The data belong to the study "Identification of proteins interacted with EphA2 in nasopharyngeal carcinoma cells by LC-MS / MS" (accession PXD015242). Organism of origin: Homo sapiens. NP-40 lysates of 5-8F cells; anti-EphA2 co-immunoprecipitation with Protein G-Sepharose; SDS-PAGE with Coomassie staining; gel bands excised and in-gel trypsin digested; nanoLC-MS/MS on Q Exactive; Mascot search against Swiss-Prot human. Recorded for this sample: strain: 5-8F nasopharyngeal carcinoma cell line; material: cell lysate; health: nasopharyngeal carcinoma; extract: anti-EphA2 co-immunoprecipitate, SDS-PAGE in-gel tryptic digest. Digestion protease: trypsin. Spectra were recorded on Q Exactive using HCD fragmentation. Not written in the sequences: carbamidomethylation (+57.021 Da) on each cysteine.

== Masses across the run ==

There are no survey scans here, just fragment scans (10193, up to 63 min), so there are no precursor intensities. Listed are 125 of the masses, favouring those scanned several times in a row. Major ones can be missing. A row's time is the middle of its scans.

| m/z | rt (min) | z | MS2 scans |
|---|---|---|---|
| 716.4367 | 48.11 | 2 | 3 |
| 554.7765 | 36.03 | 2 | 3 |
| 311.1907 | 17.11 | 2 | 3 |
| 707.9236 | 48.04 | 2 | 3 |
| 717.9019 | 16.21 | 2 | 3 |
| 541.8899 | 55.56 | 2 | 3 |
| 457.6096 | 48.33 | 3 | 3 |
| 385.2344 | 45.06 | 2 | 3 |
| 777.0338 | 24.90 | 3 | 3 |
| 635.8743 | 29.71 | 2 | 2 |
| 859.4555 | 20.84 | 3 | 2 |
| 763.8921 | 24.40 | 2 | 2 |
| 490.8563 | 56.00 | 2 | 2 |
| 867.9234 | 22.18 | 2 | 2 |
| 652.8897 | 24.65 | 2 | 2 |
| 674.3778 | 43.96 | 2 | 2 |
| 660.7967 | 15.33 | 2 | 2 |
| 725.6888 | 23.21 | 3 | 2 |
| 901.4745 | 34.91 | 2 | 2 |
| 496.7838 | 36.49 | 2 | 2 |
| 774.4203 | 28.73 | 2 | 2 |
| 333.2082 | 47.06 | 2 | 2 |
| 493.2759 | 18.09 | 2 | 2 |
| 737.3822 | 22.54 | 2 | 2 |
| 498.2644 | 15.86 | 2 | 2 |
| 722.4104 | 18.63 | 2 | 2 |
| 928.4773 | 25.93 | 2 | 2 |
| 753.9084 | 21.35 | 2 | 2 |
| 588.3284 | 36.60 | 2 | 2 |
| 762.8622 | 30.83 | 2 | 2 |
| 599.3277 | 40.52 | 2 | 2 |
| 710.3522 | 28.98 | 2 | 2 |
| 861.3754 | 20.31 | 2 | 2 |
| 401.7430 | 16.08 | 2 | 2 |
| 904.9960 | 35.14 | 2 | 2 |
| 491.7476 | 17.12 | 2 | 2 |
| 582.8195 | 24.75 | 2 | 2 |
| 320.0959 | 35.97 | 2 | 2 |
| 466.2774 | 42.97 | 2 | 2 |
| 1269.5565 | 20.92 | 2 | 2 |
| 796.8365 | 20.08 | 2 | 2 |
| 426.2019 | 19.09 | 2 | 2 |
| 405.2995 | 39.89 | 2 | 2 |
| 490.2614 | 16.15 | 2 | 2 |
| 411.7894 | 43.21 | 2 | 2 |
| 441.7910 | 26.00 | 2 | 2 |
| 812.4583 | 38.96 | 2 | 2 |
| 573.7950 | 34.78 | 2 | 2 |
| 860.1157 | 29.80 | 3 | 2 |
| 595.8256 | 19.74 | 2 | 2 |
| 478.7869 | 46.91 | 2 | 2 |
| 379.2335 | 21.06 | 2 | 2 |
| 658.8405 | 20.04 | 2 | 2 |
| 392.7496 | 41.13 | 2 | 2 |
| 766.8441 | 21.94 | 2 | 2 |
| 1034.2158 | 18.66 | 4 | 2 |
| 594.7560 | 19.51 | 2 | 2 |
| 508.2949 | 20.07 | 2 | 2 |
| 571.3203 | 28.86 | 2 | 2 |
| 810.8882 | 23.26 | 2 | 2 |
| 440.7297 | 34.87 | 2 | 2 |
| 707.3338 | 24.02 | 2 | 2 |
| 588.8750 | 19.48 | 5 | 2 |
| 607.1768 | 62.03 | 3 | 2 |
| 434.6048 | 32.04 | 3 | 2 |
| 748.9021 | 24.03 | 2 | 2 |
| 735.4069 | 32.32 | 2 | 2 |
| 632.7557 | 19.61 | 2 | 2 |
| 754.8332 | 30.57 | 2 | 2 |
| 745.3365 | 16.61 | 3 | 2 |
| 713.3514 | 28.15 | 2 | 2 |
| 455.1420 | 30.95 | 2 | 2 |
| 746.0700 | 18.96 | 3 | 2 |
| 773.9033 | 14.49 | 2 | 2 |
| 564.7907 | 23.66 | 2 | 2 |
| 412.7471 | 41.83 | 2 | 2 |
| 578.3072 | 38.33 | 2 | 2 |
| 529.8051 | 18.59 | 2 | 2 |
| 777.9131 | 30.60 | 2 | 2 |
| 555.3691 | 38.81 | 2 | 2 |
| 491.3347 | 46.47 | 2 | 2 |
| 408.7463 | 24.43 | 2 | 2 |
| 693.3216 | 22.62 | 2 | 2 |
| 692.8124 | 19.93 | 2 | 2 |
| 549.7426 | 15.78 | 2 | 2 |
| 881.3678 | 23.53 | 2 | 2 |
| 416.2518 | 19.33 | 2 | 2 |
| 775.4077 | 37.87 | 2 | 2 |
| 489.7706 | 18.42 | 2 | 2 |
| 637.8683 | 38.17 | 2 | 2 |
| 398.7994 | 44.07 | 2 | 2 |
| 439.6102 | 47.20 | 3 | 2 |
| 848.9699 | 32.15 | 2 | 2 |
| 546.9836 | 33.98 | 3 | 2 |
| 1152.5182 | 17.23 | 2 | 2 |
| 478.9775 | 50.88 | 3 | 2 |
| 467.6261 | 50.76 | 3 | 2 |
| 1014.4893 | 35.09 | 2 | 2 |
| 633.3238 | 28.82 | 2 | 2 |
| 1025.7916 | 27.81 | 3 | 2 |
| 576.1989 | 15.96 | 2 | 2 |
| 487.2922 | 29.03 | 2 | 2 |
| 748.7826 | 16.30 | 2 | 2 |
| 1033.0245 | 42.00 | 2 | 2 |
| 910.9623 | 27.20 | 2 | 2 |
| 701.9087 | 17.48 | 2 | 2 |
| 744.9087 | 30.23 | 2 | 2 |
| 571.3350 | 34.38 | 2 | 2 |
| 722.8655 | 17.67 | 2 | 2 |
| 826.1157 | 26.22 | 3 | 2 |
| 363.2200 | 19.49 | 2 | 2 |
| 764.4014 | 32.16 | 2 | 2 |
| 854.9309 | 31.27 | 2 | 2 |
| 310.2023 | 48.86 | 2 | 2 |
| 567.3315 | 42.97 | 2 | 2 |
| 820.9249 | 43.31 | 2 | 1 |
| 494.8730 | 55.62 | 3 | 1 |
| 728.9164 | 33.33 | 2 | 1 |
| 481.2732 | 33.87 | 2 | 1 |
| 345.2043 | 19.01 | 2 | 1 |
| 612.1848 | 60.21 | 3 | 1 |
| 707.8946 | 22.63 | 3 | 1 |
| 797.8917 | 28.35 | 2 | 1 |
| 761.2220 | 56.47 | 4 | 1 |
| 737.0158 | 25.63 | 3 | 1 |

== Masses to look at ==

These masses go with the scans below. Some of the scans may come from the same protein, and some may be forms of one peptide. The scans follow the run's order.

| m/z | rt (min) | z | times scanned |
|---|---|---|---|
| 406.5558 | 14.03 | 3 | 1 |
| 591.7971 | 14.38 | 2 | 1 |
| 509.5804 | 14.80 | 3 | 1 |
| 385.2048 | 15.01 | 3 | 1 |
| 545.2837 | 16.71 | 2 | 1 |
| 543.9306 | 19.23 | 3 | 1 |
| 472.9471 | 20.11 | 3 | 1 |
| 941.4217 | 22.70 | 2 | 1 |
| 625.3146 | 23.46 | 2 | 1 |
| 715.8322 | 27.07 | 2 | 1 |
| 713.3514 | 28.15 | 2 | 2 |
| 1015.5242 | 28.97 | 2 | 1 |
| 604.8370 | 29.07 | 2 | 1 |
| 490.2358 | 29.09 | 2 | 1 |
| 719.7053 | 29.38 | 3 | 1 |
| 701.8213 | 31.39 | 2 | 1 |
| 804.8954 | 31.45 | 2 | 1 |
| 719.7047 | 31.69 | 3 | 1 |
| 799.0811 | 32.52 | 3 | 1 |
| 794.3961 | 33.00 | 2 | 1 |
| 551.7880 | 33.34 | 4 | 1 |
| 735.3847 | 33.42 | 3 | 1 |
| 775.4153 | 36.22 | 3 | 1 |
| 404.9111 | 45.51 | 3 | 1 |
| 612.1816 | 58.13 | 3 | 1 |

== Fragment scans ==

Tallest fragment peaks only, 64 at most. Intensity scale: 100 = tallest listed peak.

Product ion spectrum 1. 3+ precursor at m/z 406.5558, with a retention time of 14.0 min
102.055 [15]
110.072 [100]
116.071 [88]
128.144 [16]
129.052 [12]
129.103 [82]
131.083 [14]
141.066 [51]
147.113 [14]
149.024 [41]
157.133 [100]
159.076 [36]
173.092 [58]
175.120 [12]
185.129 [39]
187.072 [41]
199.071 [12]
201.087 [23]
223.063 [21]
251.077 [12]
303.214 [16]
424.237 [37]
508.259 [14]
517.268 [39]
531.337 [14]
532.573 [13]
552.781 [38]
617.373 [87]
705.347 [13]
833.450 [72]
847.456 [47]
Putative peptide: LAGESE[+14.0157]SNLRK
Probability: 0.75
Other contenders: LAGE[+14.0157]SESNLRK (0.10)
Too few site-determining ions to place the modification firmly.
Protein: Transitional endoplasmic reticulum ATPase (VCP, P55072)
Peak identities for the first candidate:
| m/z | ion |
|---|---|
| 157.13 | a2 |
| 617.37 | y5 |
| 129.10 | y1-H2O |
| 847.46 | y7 |
| 185.13 | b2 |
| 517.27 | y9²⁺ |
| 552.78 | y10²⁺ |
| 424.24 | y7²⁺ |
| 303.21 | y2 |
| 102.06 | immonium E |
| 147.11 | y1 |
| 508.26 | y9-H2O²⁺ |

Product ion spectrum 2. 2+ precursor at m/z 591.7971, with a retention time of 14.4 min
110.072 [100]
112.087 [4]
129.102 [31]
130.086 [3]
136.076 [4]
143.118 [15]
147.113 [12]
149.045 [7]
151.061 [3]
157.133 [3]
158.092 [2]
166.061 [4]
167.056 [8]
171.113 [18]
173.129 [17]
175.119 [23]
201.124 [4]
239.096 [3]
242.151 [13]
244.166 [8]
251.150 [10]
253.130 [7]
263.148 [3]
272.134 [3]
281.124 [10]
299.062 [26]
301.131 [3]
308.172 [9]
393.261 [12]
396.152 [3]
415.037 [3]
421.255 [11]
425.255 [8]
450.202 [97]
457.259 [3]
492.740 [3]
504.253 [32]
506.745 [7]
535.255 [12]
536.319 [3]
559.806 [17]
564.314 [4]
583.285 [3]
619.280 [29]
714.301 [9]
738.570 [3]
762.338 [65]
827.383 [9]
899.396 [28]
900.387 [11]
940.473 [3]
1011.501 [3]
Putative peptide: LGIHE[+14.0157]DSQNR
Probability: 0.90
Protein: Heat shock protein HSP 90-alpha (HSP90AA1, P07900)
Peak identities:
| m/z | ion |
|---|---|
| 110.07 | immonium H |
| 450.20 | y7²⁺ |
| 762.34 | y6 |
| 504.25 | y4 |
| 619.28 | y5 |
| 899.40 | y7 |
| 175.12 | y1 |
| 171.11 | b2 |
| 143.12 | a2 |
| 535.26 | y9²⁺ |
| 393.26 | a4 |
| 421.26 | b4 |
| 281.12 | internal HE[+14.0157] |
| 251.15 | internal IH |
| 308.17 | internal GIH |
| 506.75 | y8²⁺ |
| 253.13 | internal HE[+14.0157]-CO |
| 112.09 | immonium R-NH3 |
| 564.31 | b5 |
| 272.13 | y2-NH3 |
| 536.32 | a5 |
| 583.29 | p-NH3²⁺ |
| 396.15 | internal HE[+14.0157]D |
| 158.09 | y1-NH3 |

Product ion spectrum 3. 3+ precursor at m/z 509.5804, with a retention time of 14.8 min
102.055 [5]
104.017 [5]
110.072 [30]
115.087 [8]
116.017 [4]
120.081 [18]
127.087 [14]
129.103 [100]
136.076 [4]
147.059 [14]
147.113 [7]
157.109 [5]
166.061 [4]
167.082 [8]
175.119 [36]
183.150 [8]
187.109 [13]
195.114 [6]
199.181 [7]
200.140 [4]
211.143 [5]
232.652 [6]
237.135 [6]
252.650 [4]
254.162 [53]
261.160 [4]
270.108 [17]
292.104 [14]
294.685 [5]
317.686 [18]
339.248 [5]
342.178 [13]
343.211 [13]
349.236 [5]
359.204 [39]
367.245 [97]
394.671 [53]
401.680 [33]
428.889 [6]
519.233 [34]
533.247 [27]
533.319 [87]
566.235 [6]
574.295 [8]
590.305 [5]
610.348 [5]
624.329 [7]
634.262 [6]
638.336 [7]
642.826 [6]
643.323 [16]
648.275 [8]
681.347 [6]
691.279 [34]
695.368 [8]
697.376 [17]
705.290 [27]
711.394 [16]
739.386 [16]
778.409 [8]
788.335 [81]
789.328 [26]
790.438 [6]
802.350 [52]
Putative peptide: no reliable match

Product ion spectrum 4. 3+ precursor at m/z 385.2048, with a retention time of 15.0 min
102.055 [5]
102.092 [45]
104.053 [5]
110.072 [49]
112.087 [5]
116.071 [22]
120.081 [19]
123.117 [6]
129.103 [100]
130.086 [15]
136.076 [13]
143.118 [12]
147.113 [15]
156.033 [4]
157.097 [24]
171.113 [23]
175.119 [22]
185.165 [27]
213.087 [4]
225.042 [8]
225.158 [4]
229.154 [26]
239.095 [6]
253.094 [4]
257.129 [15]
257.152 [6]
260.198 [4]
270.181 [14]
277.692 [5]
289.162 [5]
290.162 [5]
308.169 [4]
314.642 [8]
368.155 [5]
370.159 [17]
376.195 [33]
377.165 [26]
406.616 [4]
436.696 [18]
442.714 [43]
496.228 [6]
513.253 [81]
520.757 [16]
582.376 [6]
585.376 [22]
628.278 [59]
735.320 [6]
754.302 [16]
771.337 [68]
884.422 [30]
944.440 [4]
Putative peptide: LGVIE[+14.0157]DHSNR
Probability: 0.90
Protein: Endoplasmin (HSP90B1, P14625) (or a close relative)
Peak identities:
| m/z | ion |
|---|---|
| 129.10 | internal GV-CO |
| 513.25 | y4 |
| 771.34 | y6 |
| 628.28 | y5 |
| 110.07 | immonium H |
| 442.71 | y7²⁺ |
| 376.20 | y3 |
| 884.42 | y7 |
| 377.17 | y6-H2O²⁺ |
| 157.10 | internal GV |
| 171.11 | b2 |
| 175.12 | y1 |
| 520.76 | y9²⁺ |
| 257.13 | y4²⁺ |
| 270.18 | b3 |
| 143.12 | a2 |
| 314.64 | y5²⁺ |
| 496.23 | y4-NH3 |
| 112.09 | immonium R-NH3 |
| 289.16 | y2 |
| 253.09 | internal DH |

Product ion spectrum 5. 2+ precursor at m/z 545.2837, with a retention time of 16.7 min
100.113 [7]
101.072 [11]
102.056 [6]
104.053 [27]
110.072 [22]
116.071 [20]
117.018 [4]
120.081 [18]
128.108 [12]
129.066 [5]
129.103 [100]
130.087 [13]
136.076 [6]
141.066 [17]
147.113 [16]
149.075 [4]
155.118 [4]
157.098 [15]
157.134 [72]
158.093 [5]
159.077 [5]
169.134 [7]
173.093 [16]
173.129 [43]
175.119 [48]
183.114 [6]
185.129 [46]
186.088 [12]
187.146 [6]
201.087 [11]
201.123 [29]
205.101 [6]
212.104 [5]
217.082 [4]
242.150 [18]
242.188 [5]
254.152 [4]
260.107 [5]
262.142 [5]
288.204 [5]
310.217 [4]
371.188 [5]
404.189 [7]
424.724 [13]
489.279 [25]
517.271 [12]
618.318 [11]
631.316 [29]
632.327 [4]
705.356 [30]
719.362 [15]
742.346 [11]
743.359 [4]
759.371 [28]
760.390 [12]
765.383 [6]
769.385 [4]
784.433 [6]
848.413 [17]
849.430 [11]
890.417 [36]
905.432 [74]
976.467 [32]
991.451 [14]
Putative peptide: LAGE[+14.0157]SESNLR
Probability: 0.60
Other contenders: LAGESE[+14.0157]SNLR (0.25)
Too few site-determining ions to place the modification firmly.
Protein: Transitional endoplasmic reticulum ATPase (VCP, P55072)
Peak identities for the first candidate:
| m/z | ion |
|---|---|
| 905.43 | y8 |
| 157.13 | a2 |
| 175.12 | y1 |
| 185.13 | b2 |
| 976.47 | y9 |
| 705.36 | y6 |
| 489.28 | y4 |
| 242.15 | b3 |
| 848.41 | y7 |
| 618.32 | y5 |
| 102.06 | immonium E |
| 158.09 | y1-NH3 |
| 288.20 | y2 |

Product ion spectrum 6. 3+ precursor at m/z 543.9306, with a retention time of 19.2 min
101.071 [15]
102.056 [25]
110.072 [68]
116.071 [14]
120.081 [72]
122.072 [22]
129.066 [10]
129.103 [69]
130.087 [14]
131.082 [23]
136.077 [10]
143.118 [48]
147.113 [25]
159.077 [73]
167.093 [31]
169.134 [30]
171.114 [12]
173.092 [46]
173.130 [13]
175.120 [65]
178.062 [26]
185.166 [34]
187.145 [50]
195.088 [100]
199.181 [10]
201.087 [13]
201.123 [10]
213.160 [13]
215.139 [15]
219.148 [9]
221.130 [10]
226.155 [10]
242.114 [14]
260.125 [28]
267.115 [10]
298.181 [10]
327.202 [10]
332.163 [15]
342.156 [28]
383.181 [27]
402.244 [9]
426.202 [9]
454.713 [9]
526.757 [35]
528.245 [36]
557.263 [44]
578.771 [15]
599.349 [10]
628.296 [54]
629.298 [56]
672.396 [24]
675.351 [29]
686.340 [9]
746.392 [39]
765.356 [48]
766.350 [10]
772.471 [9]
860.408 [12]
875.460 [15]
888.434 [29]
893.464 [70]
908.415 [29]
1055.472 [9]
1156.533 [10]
Putative peptide: TGTITTFE[+14.0157]HAHNMR
Probability: 0.90
Protein: Elongation factor 2 (EEF2, P13639)
Peak identities:
| m/z | ion |
|---|---|
| 159.08 | b2 |
| 120.08 | immonium F |
| 110.07 | immonium H |
| 175.12 | y1 |
| 629.30 | y10²⁺ |
| 628.30 | y5 |
| 765.36 | y6 |
| 557.26 | y4 |
| 528.25 | y8²⁺ |
| 908.42 | y7 |
| 260.13 | b3 |
| 383.18 | y6²⁺ |
| 131.08 | a2 |
| 578.77 | y9²⁺ |
| 242.11 | b3-H2O |
| 1156.53 | y9 |
| 1055.47 | y8 |
| 454.71 | y7²⁺ |

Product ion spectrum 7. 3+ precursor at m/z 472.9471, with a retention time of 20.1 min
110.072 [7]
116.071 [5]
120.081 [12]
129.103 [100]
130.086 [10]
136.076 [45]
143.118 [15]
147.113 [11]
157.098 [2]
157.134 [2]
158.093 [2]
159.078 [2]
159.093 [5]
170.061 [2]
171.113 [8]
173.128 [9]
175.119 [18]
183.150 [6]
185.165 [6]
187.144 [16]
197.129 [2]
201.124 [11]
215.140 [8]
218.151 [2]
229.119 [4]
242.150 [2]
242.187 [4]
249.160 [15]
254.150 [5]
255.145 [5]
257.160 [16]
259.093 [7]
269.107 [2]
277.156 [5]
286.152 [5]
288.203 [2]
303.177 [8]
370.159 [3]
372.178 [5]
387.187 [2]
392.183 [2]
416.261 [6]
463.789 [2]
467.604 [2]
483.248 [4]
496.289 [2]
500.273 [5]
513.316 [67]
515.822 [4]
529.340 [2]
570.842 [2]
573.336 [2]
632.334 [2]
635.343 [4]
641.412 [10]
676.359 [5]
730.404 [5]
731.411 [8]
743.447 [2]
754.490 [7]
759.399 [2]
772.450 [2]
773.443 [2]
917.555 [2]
Putative peptide: KE[+14.0157]DLYLKPIQR
Probability: 0.90
Protein: Elongation factor 2 (EEF2, P13639)
Peak identities:
| m/z | ion |
|---|---|
| 513.32 | y4 |
| 136.08 | immonium Y |
| 175.12 | y1 |
| 257.16 | y4²⁺ |
| 641.41 | y5 |
| 303.18 | y2 |
| 754.49 | y6 |
| 416.26 | y3 |
| 286.15 | y2-NH3 |
| 254.15 | b2-H2O |
| 500.27 | b4 |
| 372.18 | internal E[+14.0157]DL |
| 483.25 | b4-NH3 |
| 515.82 | y8²⁺ |
| 370.16 | b3-NH3 |
| 392.18 | internal DLY |
| 917.56 | y7 |
| 496.29 | y4-NH3 |
| 387.19 | b3 |
| 573.34 | y9²⁺ |
| 759.40 | b6-NH3 |
| 158.09 | y1-NH3 |

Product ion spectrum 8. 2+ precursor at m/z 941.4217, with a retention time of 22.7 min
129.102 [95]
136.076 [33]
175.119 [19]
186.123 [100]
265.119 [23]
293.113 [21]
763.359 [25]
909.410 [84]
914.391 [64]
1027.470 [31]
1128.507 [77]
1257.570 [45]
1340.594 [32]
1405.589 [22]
Putative peptide: YEGKM[+15.9949]ETLGENEYFR
Probability: 0.90
Protein: E3 ubiquitin-protein ligase CBL (CBL, P22681)
Peak identities:
| m/z | ion |
|---|---|
| 914.39 | y7 |
| 1257.57 | y10 |
| 136.08 | immonium Y |
| 1027.47 | y8 |
| 265.12 | a2 |
| 293.11 | b2 |
| 175.12 | y1 |

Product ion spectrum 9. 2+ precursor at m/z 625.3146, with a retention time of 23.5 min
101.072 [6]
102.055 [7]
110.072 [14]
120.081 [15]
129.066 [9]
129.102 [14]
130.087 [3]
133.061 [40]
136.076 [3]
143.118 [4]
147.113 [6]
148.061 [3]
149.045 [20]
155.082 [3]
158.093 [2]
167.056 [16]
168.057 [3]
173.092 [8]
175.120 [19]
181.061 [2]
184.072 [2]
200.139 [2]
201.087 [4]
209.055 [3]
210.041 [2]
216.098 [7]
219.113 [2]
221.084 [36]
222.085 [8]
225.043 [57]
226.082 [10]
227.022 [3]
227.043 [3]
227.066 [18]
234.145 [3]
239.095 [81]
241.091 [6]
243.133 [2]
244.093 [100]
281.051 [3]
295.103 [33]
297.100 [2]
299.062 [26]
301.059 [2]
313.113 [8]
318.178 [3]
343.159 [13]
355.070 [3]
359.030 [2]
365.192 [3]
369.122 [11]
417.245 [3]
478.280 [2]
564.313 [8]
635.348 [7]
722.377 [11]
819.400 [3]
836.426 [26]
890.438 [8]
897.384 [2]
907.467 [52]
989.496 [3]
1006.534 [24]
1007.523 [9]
Putative peptide: DQVANSAFVE[+14.0157]R
Probability: 0.90
Protein: Heat shock protein HSP 90-alpha (HSP90AA1, P07900)
Peak identities:
| m/z | ion |
|---|---|
| 244.09 | b2 |
| 907.47 | y8 |
| 836.43 | y7 |
| 1006.53 | y9 |
| 175.12 | y1 |
| 227.07 | b2-NH3 |
| 120.08 | immonium F |
| 343.16 | b3 |
| 722.38 | y6 |
| 226.08 | b2-H2O |
| 564.31 | y4 |
| 890.44 | y8-NH3 |
| 216.10 | a2 |
| 635.35 | y5 |
| 101.07 | immonium Q |
| 318.18 | y2 |
| 417.25 | y3 |
| 819.40 | y7-NH3 |
| 989.50 | y9-NH3 |
| 158.09 | y1-NH3 |
| 219.11 | internal AF |
| 243.13 | internal VE[+14.0157] |

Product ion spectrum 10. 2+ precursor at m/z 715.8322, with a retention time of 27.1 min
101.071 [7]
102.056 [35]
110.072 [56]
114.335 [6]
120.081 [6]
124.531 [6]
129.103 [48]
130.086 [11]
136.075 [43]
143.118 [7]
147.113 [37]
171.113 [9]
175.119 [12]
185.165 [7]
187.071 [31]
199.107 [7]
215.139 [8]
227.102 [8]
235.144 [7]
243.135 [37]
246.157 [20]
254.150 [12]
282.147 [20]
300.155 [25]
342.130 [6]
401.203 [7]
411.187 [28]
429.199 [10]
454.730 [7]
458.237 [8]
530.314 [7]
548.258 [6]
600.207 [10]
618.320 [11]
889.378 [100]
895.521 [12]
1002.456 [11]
Putative peptide: EGLELPEDEE[+14.0157]EK
Probability: 0.40
Other contenders: EGLELPEDEEE[+14.0157]K (0.40); EGLELPEDE[+14.0157]EEK (0.10)
Too few site-determining ions to place the modification firmly.
Protein: Heat shock protein HSP 90-alpha (HSP90AA1, P07900) (or a close relative)
Peak identities for the first candidate:
| m/z | ion |
|---|---|
| 889.38 | y7 |
| 129.10 | y1-H2O |
| 243.14 | internal LE |
| 147.11 | y1 |
| 102.06 | a1 |
| 187.07 | b2 |
| 411.19 | b4-H2O |
| 300.16 | b3 |
| 282.15 | b3-H2O |
| 130.09 | y1-NH3 |
| 1002.46 | y8 |
| 429.20 | b4 |
| 171.11 | internal GL |
| 227.10 | internal PE |
| 215.14 | internal LE-CO |
| 401.20 | y3-H2O |
| 199.11 | internal PE-CO |
| 143.12 | internal GL-CO |
| 548.26 | y4 |
| 342.13 | internal PED |

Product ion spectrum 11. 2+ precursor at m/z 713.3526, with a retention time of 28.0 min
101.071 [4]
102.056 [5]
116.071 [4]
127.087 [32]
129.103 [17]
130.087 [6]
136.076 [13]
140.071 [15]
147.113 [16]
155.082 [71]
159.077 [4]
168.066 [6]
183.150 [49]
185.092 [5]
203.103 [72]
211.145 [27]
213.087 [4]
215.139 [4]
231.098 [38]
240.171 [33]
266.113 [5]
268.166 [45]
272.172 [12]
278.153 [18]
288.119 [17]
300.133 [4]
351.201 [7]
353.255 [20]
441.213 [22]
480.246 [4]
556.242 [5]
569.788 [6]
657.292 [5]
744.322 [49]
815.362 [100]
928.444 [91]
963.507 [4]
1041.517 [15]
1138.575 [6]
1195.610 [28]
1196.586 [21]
Putative peptide: ETGDPGGQLVLAGDP
Probability: 0.65
Protein: Helicase MOV-10 (MOV10, Q9HCE1), if the peptide is right
Peak identities:
| m/z | ion |
|---|---|
| 203.10 | a2 |
| 231.10 | b2 |
| 288.12 | b3 |
| 1138.58 | b12 |
| 102.06 | a1 |
| 101.07 | immonium Q |
| 116.07 | y1 |
| 213.09 | b2-H2O |

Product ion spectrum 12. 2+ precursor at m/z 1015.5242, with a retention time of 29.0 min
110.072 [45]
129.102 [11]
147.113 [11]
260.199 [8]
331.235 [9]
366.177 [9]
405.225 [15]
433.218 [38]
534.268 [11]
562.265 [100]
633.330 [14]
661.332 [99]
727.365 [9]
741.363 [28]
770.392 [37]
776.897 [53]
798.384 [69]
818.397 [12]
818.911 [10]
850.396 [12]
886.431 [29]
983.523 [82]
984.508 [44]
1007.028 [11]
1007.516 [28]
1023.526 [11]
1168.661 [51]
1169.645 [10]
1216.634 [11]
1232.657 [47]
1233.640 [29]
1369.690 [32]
Putative peptide: [-17.0265]-QALHEVHPISSGLEAM[+15.9949]ALK
Probability: 0.99
Protein: E3 ubiquitin-protein ligase CBL (CBL, P22681)
Peak identities:
| m/z | ion |
|---|---|
| 562.27 | b5 |
| 661.33 | b6 |
| 983.52 | p-CH4SO²⁺ |
| 798.38 | b7 |
| 776.90 | b15²⁺ |
| 1168.66 | y12-CH4SO |
| 1232.66 | y12 |
| 110.07 | immonium H |
| 433.22 | b4 |
| 770.39 | a7 |
| 1369.69 | y13 |
| 741.36 | b14²⁺ |
| 405.23 | a4 |
| 850.40 | b16²⁺ |
| 534.27 | a5 |
| 147.11 | y1 |
| 1007.03 | p-NH3²⁺ |
| 129.10 | y1-H2O |
| 331.24 | y3 |
| 366.18 | internal HEV |
| 260.20 | y2 |

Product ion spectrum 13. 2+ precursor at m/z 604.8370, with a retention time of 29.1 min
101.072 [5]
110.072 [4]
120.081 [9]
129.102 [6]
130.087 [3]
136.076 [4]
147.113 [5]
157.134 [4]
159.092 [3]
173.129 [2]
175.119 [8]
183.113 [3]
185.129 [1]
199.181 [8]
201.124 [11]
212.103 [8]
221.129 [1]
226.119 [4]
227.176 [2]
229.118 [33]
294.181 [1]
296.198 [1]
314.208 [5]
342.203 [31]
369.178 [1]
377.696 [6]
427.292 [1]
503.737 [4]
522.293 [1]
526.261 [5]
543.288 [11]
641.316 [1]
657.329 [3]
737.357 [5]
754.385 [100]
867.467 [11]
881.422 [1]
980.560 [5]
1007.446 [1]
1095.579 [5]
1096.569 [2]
Putative peptide: IDIIPNPQE[+14.0157]R
Probability: 0.85
Protein: Heat shock protein HSP 90-beta (HSP90AB1, P08238) (or a close relative)
Peak identities:
| m/z | ion |
|---|---|
| 754.39 | y6 |
| 229.12 | b2 |
| 342.20 | b3 |
| 543.29 | y4 |
| 867.47 | y7 |
| 201.12 | a2 |
| 199.18 | internal II-CO |
| 212.10 | internal PN |
| 175.12 | y1 |
| 377.70 | y6²⁺ |
| 314.21 | a3 |
| 1095.58 | y9 |
| 526.26 | y4-NH3 |
| 980.56 | y8 |
| 101.07 | immonium Q |
| 737.36 | y6-NH3 |
| 226.12 | internal PQ |
| 657.33 | y5 |
| 227.18 | internal II |
| 369.18 | y6-NH3²⁺ |

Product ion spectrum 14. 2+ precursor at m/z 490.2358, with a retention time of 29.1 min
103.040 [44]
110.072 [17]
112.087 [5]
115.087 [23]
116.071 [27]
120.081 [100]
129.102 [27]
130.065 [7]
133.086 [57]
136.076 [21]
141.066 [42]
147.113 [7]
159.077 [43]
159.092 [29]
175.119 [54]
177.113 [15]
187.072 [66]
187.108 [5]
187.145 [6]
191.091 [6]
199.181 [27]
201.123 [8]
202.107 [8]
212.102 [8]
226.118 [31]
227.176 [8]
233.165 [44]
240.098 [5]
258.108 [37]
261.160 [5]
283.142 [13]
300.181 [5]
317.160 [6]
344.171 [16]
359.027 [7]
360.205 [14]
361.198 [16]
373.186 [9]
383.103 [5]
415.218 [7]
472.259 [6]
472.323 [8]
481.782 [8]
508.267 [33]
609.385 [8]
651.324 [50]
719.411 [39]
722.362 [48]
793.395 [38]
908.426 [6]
Putative peptide: ADAAE[+14.0157]FWR
Probability: 0.90
Protein: E3 ubiquitin-protein ligase CBL (CBL, P22681) (or a close relative)
Peak identities:
| m/z | ion |
|---|---|
| 120.08 | immonium F |
| 187.07 | b2 |
| 175.12 | y1 |
| 651.32 | y4 |
| 722.36 | y5 |
| 159.08 | a2 |
| 793.40 | y6 |
| 258.11 | b3 |
| 508.27 | y3 |
| 159.09 | immonium W |
| 344.17 | y2-NH3 |
| 361.20 | y2 |
| 908.43 | y7 |
| 317.16 | y4-H2O²⁺ |
| 112.09 | immonium R-NH3 |
| 240.10 | b3-H2O |

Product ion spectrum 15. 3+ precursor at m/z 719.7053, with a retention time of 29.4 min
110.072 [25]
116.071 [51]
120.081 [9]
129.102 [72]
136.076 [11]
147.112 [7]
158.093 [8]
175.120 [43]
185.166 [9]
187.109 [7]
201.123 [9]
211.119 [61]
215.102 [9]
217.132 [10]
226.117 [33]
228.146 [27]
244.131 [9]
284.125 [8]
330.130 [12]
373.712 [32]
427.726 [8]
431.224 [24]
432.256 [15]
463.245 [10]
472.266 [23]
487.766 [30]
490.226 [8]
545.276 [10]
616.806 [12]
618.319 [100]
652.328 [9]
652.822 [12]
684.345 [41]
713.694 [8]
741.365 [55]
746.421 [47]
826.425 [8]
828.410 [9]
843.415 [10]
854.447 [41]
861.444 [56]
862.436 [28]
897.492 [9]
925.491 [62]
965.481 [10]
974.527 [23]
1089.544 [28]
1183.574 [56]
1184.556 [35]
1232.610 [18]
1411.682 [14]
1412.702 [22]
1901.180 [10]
Putative peptide: ARPFPDGLAE[+14.0157]DIDKGEVSAR
Probability: 0.90
Protein: Elongation factor 2 (EEF2, P13639)
Peak identities:
| m/z | ion |
|---|---|
| 618.32 | y6 |
| 925.49 | b9 |
| 211.12 | b2-NH3 |
| 861.44 | y8 |
| 1183.57 | b11 |
| 741.37 | b7 |
| 746.42 | y7 |
| 175.12 | y1 |
| 854.45 | b8 |
| 684.35 | b6 |
| 373.71 | y7²⁺ |
| 487.77 | y9²⁺ |
| 1089.54 | y10 |
| 228.15 | b2 |
| 431.22 | y8²⁺ |
| 472.27 | b4 |
| 974.53 | y9 |
| 1232.61 | y11 |
| 432.26 | y4 |
| 1411.68 | b13 |
| 330.13 | internal AE[+14.0157]D |
| 616.81 | y11²⁺ |
| 463.25 | b9²⁺ |
| 545.28 | y10²⁺ |
| 843.42 | y16²⁺ |
| 965.48 | y18²⁺ |
| 215.10 | internal AE[+14.0157] |
| 120.08 | immonium F |
| 652.33 | y12²⁺ |
| 244.13 | internal DK |
| 897.49 | a9 |
| 427.73 | b8²⁺ |
| 713.69 | p-H2O³⁺ |
| 158.09 | y1-NH3 |
| 187.11 | internal VS |

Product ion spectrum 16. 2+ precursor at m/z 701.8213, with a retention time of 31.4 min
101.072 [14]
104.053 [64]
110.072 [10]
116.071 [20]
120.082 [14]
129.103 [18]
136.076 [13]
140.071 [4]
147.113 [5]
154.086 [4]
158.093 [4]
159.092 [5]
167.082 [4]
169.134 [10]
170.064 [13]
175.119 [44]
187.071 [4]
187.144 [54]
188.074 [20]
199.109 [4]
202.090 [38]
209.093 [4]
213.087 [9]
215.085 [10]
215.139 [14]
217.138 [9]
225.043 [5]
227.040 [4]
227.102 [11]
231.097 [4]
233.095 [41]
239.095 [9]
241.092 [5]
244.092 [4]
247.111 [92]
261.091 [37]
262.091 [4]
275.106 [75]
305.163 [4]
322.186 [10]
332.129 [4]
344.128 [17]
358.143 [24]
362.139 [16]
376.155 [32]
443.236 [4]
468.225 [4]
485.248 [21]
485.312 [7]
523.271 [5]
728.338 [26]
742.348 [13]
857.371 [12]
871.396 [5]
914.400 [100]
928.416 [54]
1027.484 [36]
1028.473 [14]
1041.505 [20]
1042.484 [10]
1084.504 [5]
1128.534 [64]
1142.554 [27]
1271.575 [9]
Against scan 8, the neutral mass is about 479.20 Da lighter. Recurring here: that scan's y1, y7 and y8.
Putative peptide: ME[+14.0157]TLGENEYFR
Probability: 0.75
Other contenders: METLGE[+14.0157]NEYFR (0.05); METLGENE[+14.0157]YFR (0.05)
Too few site-determining ions to place the modification firmly.
Protein: E3 ubiquitin-protein ligase CBL (CBL, P22681)
Peak identities for the first candidate:
| m/z | ion |
|---|---|
| 914.40 | y7 |
| 247.11 | a2 |
| 275.11 | b2 |
| 1128.53 | y9 |
| 104.05 | immonium M |
| 187.14 | internal TL-CO |
| 175.12 | y1 |
| 1027.48 | y8 |
| 376.16 | b3 |
| 728.34 | y5 |
| 358.14 | b3-H2O |
| 485.25 | y3 |
| 215.14 | internal TL |
| 120.08 | immonium F |
| 136.08 | immonium Y |
| 857.37 | y6 |
| 322.19 | y2 |
| 1271.58 | y10 |
| 468.23 | y3-NH3 |
| 305.16 | y2-NH3 |
| 158.09 | y1-NH3 |
| 187.07 | internal GE |
| 244.09 | internal EN |

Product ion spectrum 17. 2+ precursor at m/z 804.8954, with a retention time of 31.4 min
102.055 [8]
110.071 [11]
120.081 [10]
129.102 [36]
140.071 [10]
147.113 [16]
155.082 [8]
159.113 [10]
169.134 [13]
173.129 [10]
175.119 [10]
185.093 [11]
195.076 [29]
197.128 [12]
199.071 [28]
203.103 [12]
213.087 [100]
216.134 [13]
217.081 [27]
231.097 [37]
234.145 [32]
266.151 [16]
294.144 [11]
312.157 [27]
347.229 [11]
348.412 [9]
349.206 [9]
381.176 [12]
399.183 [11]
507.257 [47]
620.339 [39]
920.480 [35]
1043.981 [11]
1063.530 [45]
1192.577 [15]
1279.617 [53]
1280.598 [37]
Putative peptide: ETVSEE[+14.0157]SNVLCLSK
Probability: 0.85
Protein: Elongation factor 2 (EEF2, P13639)
Peak identities:
| m/z | ion |
|---|---|
| 213.09 | b2-H2O |
| 1279.62 | y11 |
| 507.26 | y4 |
| 1063.53 | y9 |
| 620.34 | y5 |
| 231.10 | b2 |
| 129.10 | y1-H2O |
| 920.48 | y8 |
| 234.15 | y2 |
| 199.07 | internal SE-H2O |
| 312.16 | b3-H2O |
| 217.08 | internal SE |
| 147.11 | y1 |
| 1192.58 | y10 |
| 216.13 | y2-H2O |
| 203.10 | a2 |
| 347.23 | y3 |
| 399.18 | b4-H2O |
| 102.06 | a1 |

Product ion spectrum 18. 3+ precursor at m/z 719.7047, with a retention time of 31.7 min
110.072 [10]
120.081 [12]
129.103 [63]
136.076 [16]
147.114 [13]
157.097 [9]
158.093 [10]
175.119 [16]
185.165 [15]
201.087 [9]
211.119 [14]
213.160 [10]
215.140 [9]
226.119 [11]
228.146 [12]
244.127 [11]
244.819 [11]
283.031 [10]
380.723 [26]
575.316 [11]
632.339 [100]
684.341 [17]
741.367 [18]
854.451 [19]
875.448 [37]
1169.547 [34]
Same precursor as scan 15, but 2 min later. A modification may sit on another residue here, which would move the fragments between the two sites. Recurring here: scan 15's b2, b6, b7, b8 and y1.
Putative peptide: ARPFPDGLAEDIDKGE[+14.0157]VSAR
Probability: 0.85
Protein: Elongation factor 2 (EEF2, P13639)
Peak identities:
| m/z | ion |
|---|---|
| 632.34 | y6 |
| 875.45 | y8 |
| 1169.55 | b11 |
| 380.72 | y7²⁺ |
| 854.45 | b8 |
| 741.37 | b7 |
| 684.34 | b6 |
| 175.12 | y1 |
| 211.12 | b2-NH3 |
| 120.08 | immonium F |
| 228.15 | b2 |
| 575.32 | y5 |
| 158.09 | y1-NH3 |
| 201.09 | internal AE |

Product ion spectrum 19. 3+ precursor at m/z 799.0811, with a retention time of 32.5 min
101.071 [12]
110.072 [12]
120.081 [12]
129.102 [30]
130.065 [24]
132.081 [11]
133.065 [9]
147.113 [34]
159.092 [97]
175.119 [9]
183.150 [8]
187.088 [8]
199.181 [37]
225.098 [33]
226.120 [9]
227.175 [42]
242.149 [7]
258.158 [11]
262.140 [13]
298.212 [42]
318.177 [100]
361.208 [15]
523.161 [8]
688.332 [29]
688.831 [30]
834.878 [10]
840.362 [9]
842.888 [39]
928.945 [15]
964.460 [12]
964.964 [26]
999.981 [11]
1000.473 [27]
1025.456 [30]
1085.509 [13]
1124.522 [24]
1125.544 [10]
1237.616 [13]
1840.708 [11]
Putative peptide: LLAVAATAPPDAPNREEVFDE[+14.0157]R
Probability: 0.40
Protein: Vinculin (VCL, P18206), if the peptide is right
Peak identities:
| m/z | ion |
|---|---|
| 318.18 | y2 |
| 227.18 | b2 |
| 298.21 | b3 |
| 199.18 | a2 |
| 688.83 | y11²⁺+i |
| 688.33 | y11²⁺ |
| 964.96 | y17²⁺+i |
| 928.95 | y16²⁺ |
| 964.46 | y17²⁺ |
| 120.08 | immonium F |
| 999.98 | y18²⁺ |
| 175.12 | y1 |
| 242.15 | internal AVA |

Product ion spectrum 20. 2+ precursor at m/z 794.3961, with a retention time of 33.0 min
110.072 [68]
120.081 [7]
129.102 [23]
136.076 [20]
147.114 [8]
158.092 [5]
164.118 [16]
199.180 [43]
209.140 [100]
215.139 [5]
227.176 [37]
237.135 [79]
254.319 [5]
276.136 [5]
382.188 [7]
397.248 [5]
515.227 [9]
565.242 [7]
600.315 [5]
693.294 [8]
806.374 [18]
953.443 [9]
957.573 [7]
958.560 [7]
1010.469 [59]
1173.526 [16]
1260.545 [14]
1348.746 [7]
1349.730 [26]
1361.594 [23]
Putative peptide: LLTSYGFIQCSE[+14.0157]R
Probability: 0.85
Protein: Cold shock domain-containing protein E1 (CSDE1, O75534)
Peak identities:
| m/z | ion |
|---|---|
| 1010.47 | y8 |
| 199.18 | a2 |
| 227.18 | b2 |
| 1361.59 | y11 |
| 136.08 | immonium Y |
| 806.37 | y6 |
| 1173.53 | y9 |
| 1260.55 | y10 |
| 953.44 | y7 |
| 693.29 | y5 |
| 120.08 | immonium F |
| 565.24 | y4 |
| 215.14 | internal LT |
| 397.25 | b4-H2O |
| 158.09 | y1-NH3 |

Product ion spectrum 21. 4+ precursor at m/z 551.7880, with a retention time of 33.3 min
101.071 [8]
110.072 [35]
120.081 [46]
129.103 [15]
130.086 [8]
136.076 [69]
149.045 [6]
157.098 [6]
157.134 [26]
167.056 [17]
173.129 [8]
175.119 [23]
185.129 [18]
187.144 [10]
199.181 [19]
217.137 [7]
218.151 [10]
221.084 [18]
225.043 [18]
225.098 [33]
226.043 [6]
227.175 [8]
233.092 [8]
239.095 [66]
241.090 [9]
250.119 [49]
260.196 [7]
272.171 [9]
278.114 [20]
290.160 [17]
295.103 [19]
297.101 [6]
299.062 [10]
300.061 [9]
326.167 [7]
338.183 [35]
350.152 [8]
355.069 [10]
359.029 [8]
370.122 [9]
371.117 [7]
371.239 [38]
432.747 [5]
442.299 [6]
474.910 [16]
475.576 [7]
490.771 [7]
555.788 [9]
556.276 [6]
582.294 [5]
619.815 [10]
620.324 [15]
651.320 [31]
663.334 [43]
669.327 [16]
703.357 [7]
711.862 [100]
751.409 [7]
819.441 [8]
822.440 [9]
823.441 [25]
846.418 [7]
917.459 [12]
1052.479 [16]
Putative peptide: HSLPFSLPSQME[+14.0157]PRPDVPR
Probability: 0.75
Other contenders: HSLPFSLPSQMEPRPD[+14.0157]VPR (0.05)
Too few site-determining ions to place the modification firmly.
Protein: E3 ubiquitin-protein ligase CBL (CBL, P22681), if the peptide is right
Peak identities for the first candidate:
| m/z | ion |
|---|---|
| 711.86 | y12²⁺ |
| 120.08 | immonium F |
| 663.33 | y11²⁺ |
| 371.24 | y3 |
| 110.07 | immonium H |
| 338.18 | b3 |
| 225.10 | b2 |
| 651.32 | b6-H2O |
| 175.12 | y1 |
| 474.91 | y12³⁺ |
| 669.33 | b6 |
| 917.46 | b16²⁺ |
| 619.82 | y10²⁺ |
| 272.17 | y2 |
| 555.79 | y9²⁺ |
| 101.07 | immonium Q |
| 819.44 | y7-NH3 |
| 703.36 | y12-NH3²⁺ |
| 326.17 | b6-H2O²⁺ |
| 582.29 | b5 |

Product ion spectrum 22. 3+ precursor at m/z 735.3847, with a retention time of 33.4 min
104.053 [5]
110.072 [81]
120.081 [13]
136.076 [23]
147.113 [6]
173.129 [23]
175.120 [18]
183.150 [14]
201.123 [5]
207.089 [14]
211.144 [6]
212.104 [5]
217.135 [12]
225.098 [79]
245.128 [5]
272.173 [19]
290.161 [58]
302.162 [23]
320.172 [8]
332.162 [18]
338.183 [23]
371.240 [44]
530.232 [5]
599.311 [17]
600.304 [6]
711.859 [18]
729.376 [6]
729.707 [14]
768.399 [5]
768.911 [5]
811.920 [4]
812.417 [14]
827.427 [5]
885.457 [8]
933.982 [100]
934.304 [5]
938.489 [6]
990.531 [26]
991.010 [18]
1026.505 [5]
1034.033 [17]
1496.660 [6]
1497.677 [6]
Putative peptide: HSLPFSLPSQME[+14.0157]PRPDVPR
Probability: 0.50
Other contenders: HSLPFSLPSQMEPRPD[+14.0157]VPR (0.20); HSLPFSLPSQMEPR[+14.0157]PDVPR (0.10)
Too few site-determining ions to place the modification firmly.
Protein: E3 ubiquitin-protein ligase CBL (CBL, P22681)
Peak identities for the first candidate:
| m/z | ion |
|---|---|
| 933.98 | y16²⁺ |
| 110.07 | immonium H |
| 225.10 | b2 |
| 371.24 | y3 |
| 990.53 | y17²⁺ |
| 173.13 | internal SL-CO |
| 338.18 | b3 |
| 272.17 | y2 |
| 711.86 | y12²⁺ |
| 332.16 | internal PFS |
| 175.12 | y1 |
| 1034.03 | y18²⁺ |
| 183.15 | internal LP-CO |
| 207.09 | b2-H2O |
| 729.71 | p-NH3³⁺ |
| 120.08 | immonium F |
| 217.14 | internal PF-CO |
| 320.17 | b3-H2O |
| 885.46 | y15²⁺ |
| 211.14 | internal LP |
| 729.38 | p-H2O³⁺ |
| 104.05 | immonium M |
| 245.13 | internal PF |
| 768.40 | y13²⁺ |
| 201.12 | internal SL |
| 811.92 | y14²⁺ |

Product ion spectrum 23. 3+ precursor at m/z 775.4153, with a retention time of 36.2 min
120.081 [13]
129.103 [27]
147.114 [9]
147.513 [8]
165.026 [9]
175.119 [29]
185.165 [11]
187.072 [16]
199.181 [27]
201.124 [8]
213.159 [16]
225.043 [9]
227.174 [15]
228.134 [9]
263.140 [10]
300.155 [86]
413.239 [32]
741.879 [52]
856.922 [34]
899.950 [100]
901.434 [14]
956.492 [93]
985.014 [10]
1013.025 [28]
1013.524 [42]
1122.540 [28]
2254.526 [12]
Putative peptide: ADLLLSTQPGREEGSPLE[+14.0157]LER
Probability: 0.10
Other contenders: ADLLLSTQPGREEGSPLELE[+14.0157]R (0.10); ADLLLSTQPGRE[+14.0157]EGSPLELER (0.10); ADLLLSTQPGREE[+14.0157]GSPLELER (0.10)
Too few site-determining ions to place the modification firmly.
Protein: Amino acid transporter heavy chain SLC3A2 (SLC3A2, P08195), if the peptide is right
Peak identities for the first candidate:
| m/z | ion |
|---|---|
| 899.95 | y16²⁺ |
| 956.49 | y17²⁺ |
| 300.16 | b3 |
| 741.88 | y13²⁺ |
| 1013.52 | y18²⁺+i |
| 413.24 | b4 |
| 175.12 | y1 |
| 1013.03 | y18²⁺ |
| 199.18 | internal LL-CO |
| 187.07 | b2 |
| 227.17 | internal LL |
| 201.12 | internal LS |

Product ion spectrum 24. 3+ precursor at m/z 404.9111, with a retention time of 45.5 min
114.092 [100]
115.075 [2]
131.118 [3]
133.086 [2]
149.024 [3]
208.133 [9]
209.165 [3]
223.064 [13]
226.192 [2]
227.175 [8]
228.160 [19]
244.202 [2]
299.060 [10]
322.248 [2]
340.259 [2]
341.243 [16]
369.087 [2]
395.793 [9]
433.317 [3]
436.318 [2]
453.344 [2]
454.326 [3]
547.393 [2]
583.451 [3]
Putative peptide: ILLIKNMDPR
Probability: 0.90
Protein: Retinitis pigmentosa 1-like 1 protein (RP1L1, Q8IWN7)
Peak identities:
| m/z | ion |
|---|---|
| 227.18 | b2 |
| 209.17 | b2-H2O |
| 453.34 | b4 |
| 322.25 | b3-H2O |
| 340.26 | b3 |

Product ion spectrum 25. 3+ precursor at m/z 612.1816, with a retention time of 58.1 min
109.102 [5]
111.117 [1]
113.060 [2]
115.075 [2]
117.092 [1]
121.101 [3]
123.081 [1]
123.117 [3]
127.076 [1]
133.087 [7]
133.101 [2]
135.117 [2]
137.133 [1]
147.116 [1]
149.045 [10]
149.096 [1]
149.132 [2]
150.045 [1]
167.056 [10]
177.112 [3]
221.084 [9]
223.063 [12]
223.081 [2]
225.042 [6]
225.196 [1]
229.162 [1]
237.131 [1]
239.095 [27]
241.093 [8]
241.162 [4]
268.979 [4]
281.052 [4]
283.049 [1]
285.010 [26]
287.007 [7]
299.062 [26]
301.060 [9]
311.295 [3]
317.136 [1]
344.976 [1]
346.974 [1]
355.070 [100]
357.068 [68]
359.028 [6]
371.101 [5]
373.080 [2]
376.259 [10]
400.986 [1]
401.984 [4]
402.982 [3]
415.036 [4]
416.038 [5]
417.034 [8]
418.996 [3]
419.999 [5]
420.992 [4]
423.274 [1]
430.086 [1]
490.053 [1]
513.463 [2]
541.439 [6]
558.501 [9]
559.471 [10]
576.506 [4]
Putative peptide: none found

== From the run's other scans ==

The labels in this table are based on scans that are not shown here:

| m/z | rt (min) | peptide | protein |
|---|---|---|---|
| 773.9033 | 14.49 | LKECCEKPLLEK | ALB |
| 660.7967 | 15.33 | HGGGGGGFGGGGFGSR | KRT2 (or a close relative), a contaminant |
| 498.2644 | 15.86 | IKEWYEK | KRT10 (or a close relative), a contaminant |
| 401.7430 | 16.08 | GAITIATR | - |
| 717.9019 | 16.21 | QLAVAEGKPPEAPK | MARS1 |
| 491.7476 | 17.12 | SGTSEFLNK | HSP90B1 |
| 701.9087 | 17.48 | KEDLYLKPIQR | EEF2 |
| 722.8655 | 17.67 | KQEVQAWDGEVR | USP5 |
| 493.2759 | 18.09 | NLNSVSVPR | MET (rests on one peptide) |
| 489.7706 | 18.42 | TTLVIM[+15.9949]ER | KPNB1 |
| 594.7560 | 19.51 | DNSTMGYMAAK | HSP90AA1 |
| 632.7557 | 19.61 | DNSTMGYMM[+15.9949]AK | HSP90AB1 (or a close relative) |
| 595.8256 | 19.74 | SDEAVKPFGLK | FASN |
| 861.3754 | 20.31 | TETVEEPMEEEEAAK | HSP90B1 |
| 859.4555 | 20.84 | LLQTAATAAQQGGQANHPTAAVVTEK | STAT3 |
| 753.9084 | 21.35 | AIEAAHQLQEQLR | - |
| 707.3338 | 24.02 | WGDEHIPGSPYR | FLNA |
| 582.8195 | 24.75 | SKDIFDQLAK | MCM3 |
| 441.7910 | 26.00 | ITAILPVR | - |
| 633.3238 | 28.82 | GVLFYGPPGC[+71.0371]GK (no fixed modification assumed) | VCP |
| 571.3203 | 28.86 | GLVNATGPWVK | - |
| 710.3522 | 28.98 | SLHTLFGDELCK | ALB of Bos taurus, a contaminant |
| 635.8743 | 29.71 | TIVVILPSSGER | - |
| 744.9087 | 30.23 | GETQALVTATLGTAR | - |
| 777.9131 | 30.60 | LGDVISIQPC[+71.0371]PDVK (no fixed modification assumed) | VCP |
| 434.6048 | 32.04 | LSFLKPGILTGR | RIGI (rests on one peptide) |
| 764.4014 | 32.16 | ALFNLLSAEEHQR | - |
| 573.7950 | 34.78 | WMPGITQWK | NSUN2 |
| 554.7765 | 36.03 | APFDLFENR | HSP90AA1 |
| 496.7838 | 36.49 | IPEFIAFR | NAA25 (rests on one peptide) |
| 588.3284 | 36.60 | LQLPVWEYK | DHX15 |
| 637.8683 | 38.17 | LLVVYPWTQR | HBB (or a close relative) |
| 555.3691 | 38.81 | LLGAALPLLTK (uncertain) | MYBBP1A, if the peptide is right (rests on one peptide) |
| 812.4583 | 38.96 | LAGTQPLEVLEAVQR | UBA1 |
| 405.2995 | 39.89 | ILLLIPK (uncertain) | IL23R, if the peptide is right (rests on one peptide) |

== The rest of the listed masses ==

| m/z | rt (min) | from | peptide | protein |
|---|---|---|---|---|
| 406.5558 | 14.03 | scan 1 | LAGESE[+14.0157]SNLRK (site uncertain) | VCP |
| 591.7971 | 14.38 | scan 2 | LGIHE[+14.0157]DSQNR | HSP90AA1 |
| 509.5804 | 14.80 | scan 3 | unassigned | - |
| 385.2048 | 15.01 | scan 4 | LGVIE[+14.0157]DHSNR | HSP90B1 (or a close relative) |
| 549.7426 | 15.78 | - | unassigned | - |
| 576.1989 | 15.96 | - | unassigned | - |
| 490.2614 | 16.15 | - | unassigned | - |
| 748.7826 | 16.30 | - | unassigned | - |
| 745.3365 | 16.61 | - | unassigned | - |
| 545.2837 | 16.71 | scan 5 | LAGE[+14.0157]SESNLR (site uncertain) | VCP |
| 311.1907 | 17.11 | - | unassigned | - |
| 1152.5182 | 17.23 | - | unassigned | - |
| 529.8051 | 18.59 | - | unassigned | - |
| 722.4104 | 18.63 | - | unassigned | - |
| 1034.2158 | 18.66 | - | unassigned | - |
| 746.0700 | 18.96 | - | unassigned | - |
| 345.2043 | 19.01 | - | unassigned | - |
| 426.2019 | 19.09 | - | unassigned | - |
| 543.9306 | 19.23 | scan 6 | TGTITTFE[+14.0157]HAHNMR | EEF2 |
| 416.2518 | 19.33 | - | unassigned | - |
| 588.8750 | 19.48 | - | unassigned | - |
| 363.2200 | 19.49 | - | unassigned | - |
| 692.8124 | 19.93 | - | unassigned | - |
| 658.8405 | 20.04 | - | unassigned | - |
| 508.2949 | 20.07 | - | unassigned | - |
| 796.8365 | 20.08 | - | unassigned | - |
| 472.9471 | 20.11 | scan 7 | KE[+14.0157]DLYLKPIQR | EEF2 |
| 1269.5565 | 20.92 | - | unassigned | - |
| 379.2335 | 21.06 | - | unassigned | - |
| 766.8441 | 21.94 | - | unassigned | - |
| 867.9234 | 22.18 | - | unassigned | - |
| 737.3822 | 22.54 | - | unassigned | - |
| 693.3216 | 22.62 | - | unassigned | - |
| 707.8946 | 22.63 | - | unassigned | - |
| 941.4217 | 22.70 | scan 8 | YEGKM[+15.9949]ETLGENEYFR | CBL |
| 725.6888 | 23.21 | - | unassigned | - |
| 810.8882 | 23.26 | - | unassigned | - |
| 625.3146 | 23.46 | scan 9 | DQVANSAFVE[+14.0157]R | HSP90AA1 |
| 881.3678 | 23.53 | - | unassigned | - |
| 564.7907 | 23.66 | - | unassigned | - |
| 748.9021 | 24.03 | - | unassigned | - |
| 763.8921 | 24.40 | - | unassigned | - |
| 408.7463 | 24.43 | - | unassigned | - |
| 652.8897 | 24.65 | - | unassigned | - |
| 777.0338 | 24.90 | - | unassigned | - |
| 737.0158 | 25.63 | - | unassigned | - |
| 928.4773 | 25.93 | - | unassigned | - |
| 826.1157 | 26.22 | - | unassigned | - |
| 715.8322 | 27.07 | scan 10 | EGLELPEDEE[+14.0157]EK (site uncertain) | HSP90AA1 (or a close relative) |
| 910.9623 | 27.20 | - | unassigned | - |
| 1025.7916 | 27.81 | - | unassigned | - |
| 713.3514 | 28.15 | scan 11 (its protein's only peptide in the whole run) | ETGDPGGQLVLAGDP (uncertain) | MOV10, if the peptide is right (rests on one peptide) |
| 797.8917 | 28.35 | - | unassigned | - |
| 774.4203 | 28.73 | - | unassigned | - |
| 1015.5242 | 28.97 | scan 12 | [-17.0265]-QALHEVHPISSGLEAM[+15.9949]ALK | CBL |
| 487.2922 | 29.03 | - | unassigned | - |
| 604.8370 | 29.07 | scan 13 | IDIIPNPQE[+14.0157]R | HSP90AB1 (or a close relative) |
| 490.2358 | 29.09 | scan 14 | ADAAE[+14.0157]FWR | CBL (or a close relative) |
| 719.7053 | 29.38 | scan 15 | ARPFPDGLAE[+14.0157]DIDKGEVSAR | EEF2 |
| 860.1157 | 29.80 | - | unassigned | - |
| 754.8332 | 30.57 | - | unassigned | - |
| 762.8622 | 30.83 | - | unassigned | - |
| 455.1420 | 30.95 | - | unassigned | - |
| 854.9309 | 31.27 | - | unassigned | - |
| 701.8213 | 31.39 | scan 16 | ME[+14.0157]TLGENEYFR (site uncertain) | CBL |
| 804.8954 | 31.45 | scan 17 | ETVSEE[+14.0157]SNVLCLSK | EEF2 |
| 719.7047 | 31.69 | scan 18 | ARPFPDGLAEDIDKGE[+14.0157]VSAR | EEF2 |
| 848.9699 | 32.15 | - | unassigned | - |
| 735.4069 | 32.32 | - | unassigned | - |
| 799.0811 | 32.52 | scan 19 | LLAVAATAPPDAPNREEVFDE[+14.0157]R (only a guess) | VCL, if the peptide is right |
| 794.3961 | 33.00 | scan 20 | LLTSYGFIQCSE[+14.0157]R | CSDE1 |
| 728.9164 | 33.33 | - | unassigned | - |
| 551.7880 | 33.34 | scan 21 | HSLPFSLPSQME[+14.0157]PRPDVPR (uncertain) | CBL, if the peptide is right |
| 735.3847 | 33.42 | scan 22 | HSLPFSLPSQME[+14.0157]PRPDVPR (site uncertain) | CBL |
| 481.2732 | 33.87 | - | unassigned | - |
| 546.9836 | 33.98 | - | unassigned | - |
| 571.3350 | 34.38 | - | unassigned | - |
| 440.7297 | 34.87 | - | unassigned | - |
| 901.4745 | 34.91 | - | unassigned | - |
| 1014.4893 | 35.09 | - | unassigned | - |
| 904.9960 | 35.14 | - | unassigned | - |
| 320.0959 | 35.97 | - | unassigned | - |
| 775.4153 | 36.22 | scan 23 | ADLLLSTQPGREEGSPLE[+14.0157]LER (only a guess) | SLC3A2, if the peptide is right |
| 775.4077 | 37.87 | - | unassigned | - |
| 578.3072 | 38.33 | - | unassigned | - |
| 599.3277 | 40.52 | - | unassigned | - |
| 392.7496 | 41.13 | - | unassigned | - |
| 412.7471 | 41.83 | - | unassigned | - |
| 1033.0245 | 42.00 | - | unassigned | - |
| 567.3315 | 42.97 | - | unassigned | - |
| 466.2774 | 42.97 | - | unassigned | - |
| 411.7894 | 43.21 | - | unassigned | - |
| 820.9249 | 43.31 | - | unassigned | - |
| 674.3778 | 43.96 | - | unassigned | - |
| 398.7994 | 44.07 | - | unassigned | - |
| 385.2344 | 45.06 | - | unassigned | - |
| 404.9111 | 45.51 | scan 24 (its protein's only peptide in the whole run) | ILLIKNMDPR | RP1L1 (rests on one peptide) |
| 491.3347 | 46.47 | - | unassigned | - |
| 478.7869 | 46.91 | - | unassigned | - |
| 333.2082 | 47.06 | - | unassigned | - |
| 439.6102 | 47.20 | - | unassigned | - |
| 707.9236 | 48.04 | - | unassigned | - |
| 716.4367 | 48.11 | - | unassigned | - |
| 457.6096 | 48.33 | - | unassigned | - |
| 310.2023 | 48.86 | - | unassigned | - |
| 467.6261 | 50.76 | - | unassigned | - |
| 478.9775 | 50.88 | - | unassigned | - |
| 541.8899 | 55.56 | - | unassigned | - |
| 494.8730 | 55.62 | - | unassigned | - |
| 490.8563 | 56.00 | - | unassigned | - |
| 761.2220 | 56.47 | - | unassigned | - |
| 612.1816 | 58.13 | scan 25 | unassigned | - |
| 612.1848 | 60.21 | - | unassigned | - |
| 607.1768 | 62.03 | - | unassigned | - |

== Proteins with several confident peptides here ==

- Scans 1 and 5: 2 peptides of Transitional endoplasmic reticulum ATPase (VCP, P55072). These scans cover residues 278-288 of its 806 residues.
- Scans 2, 9 and 10: 3 peptides of Heat shock protein HSP 90-alpha (HSP90AA1, P07900). These scans cover residues 447-456, 500-510 and 547-558 of its 732 residues. 1 of the peptides could also come from a close relative.
- Scans 6, 7, 15, 17 and 18: 4 peptides of Elongation factor 2 (EEF2, P13639). These scans cover residues 439-449, 482-495, 581-594 and 606-625 of its 858 residues.
- Scans 8, 12, 14, 16 and 22: 5 peptides of E3 ubiquitin-protein ligase CBL (CBL, P22681). These scans cover residues 102-116, 184-191, 207-225 and 618-636 of its 906 residues. 1 of the peptides could also come from a close relative. Scan 21 may belong here too.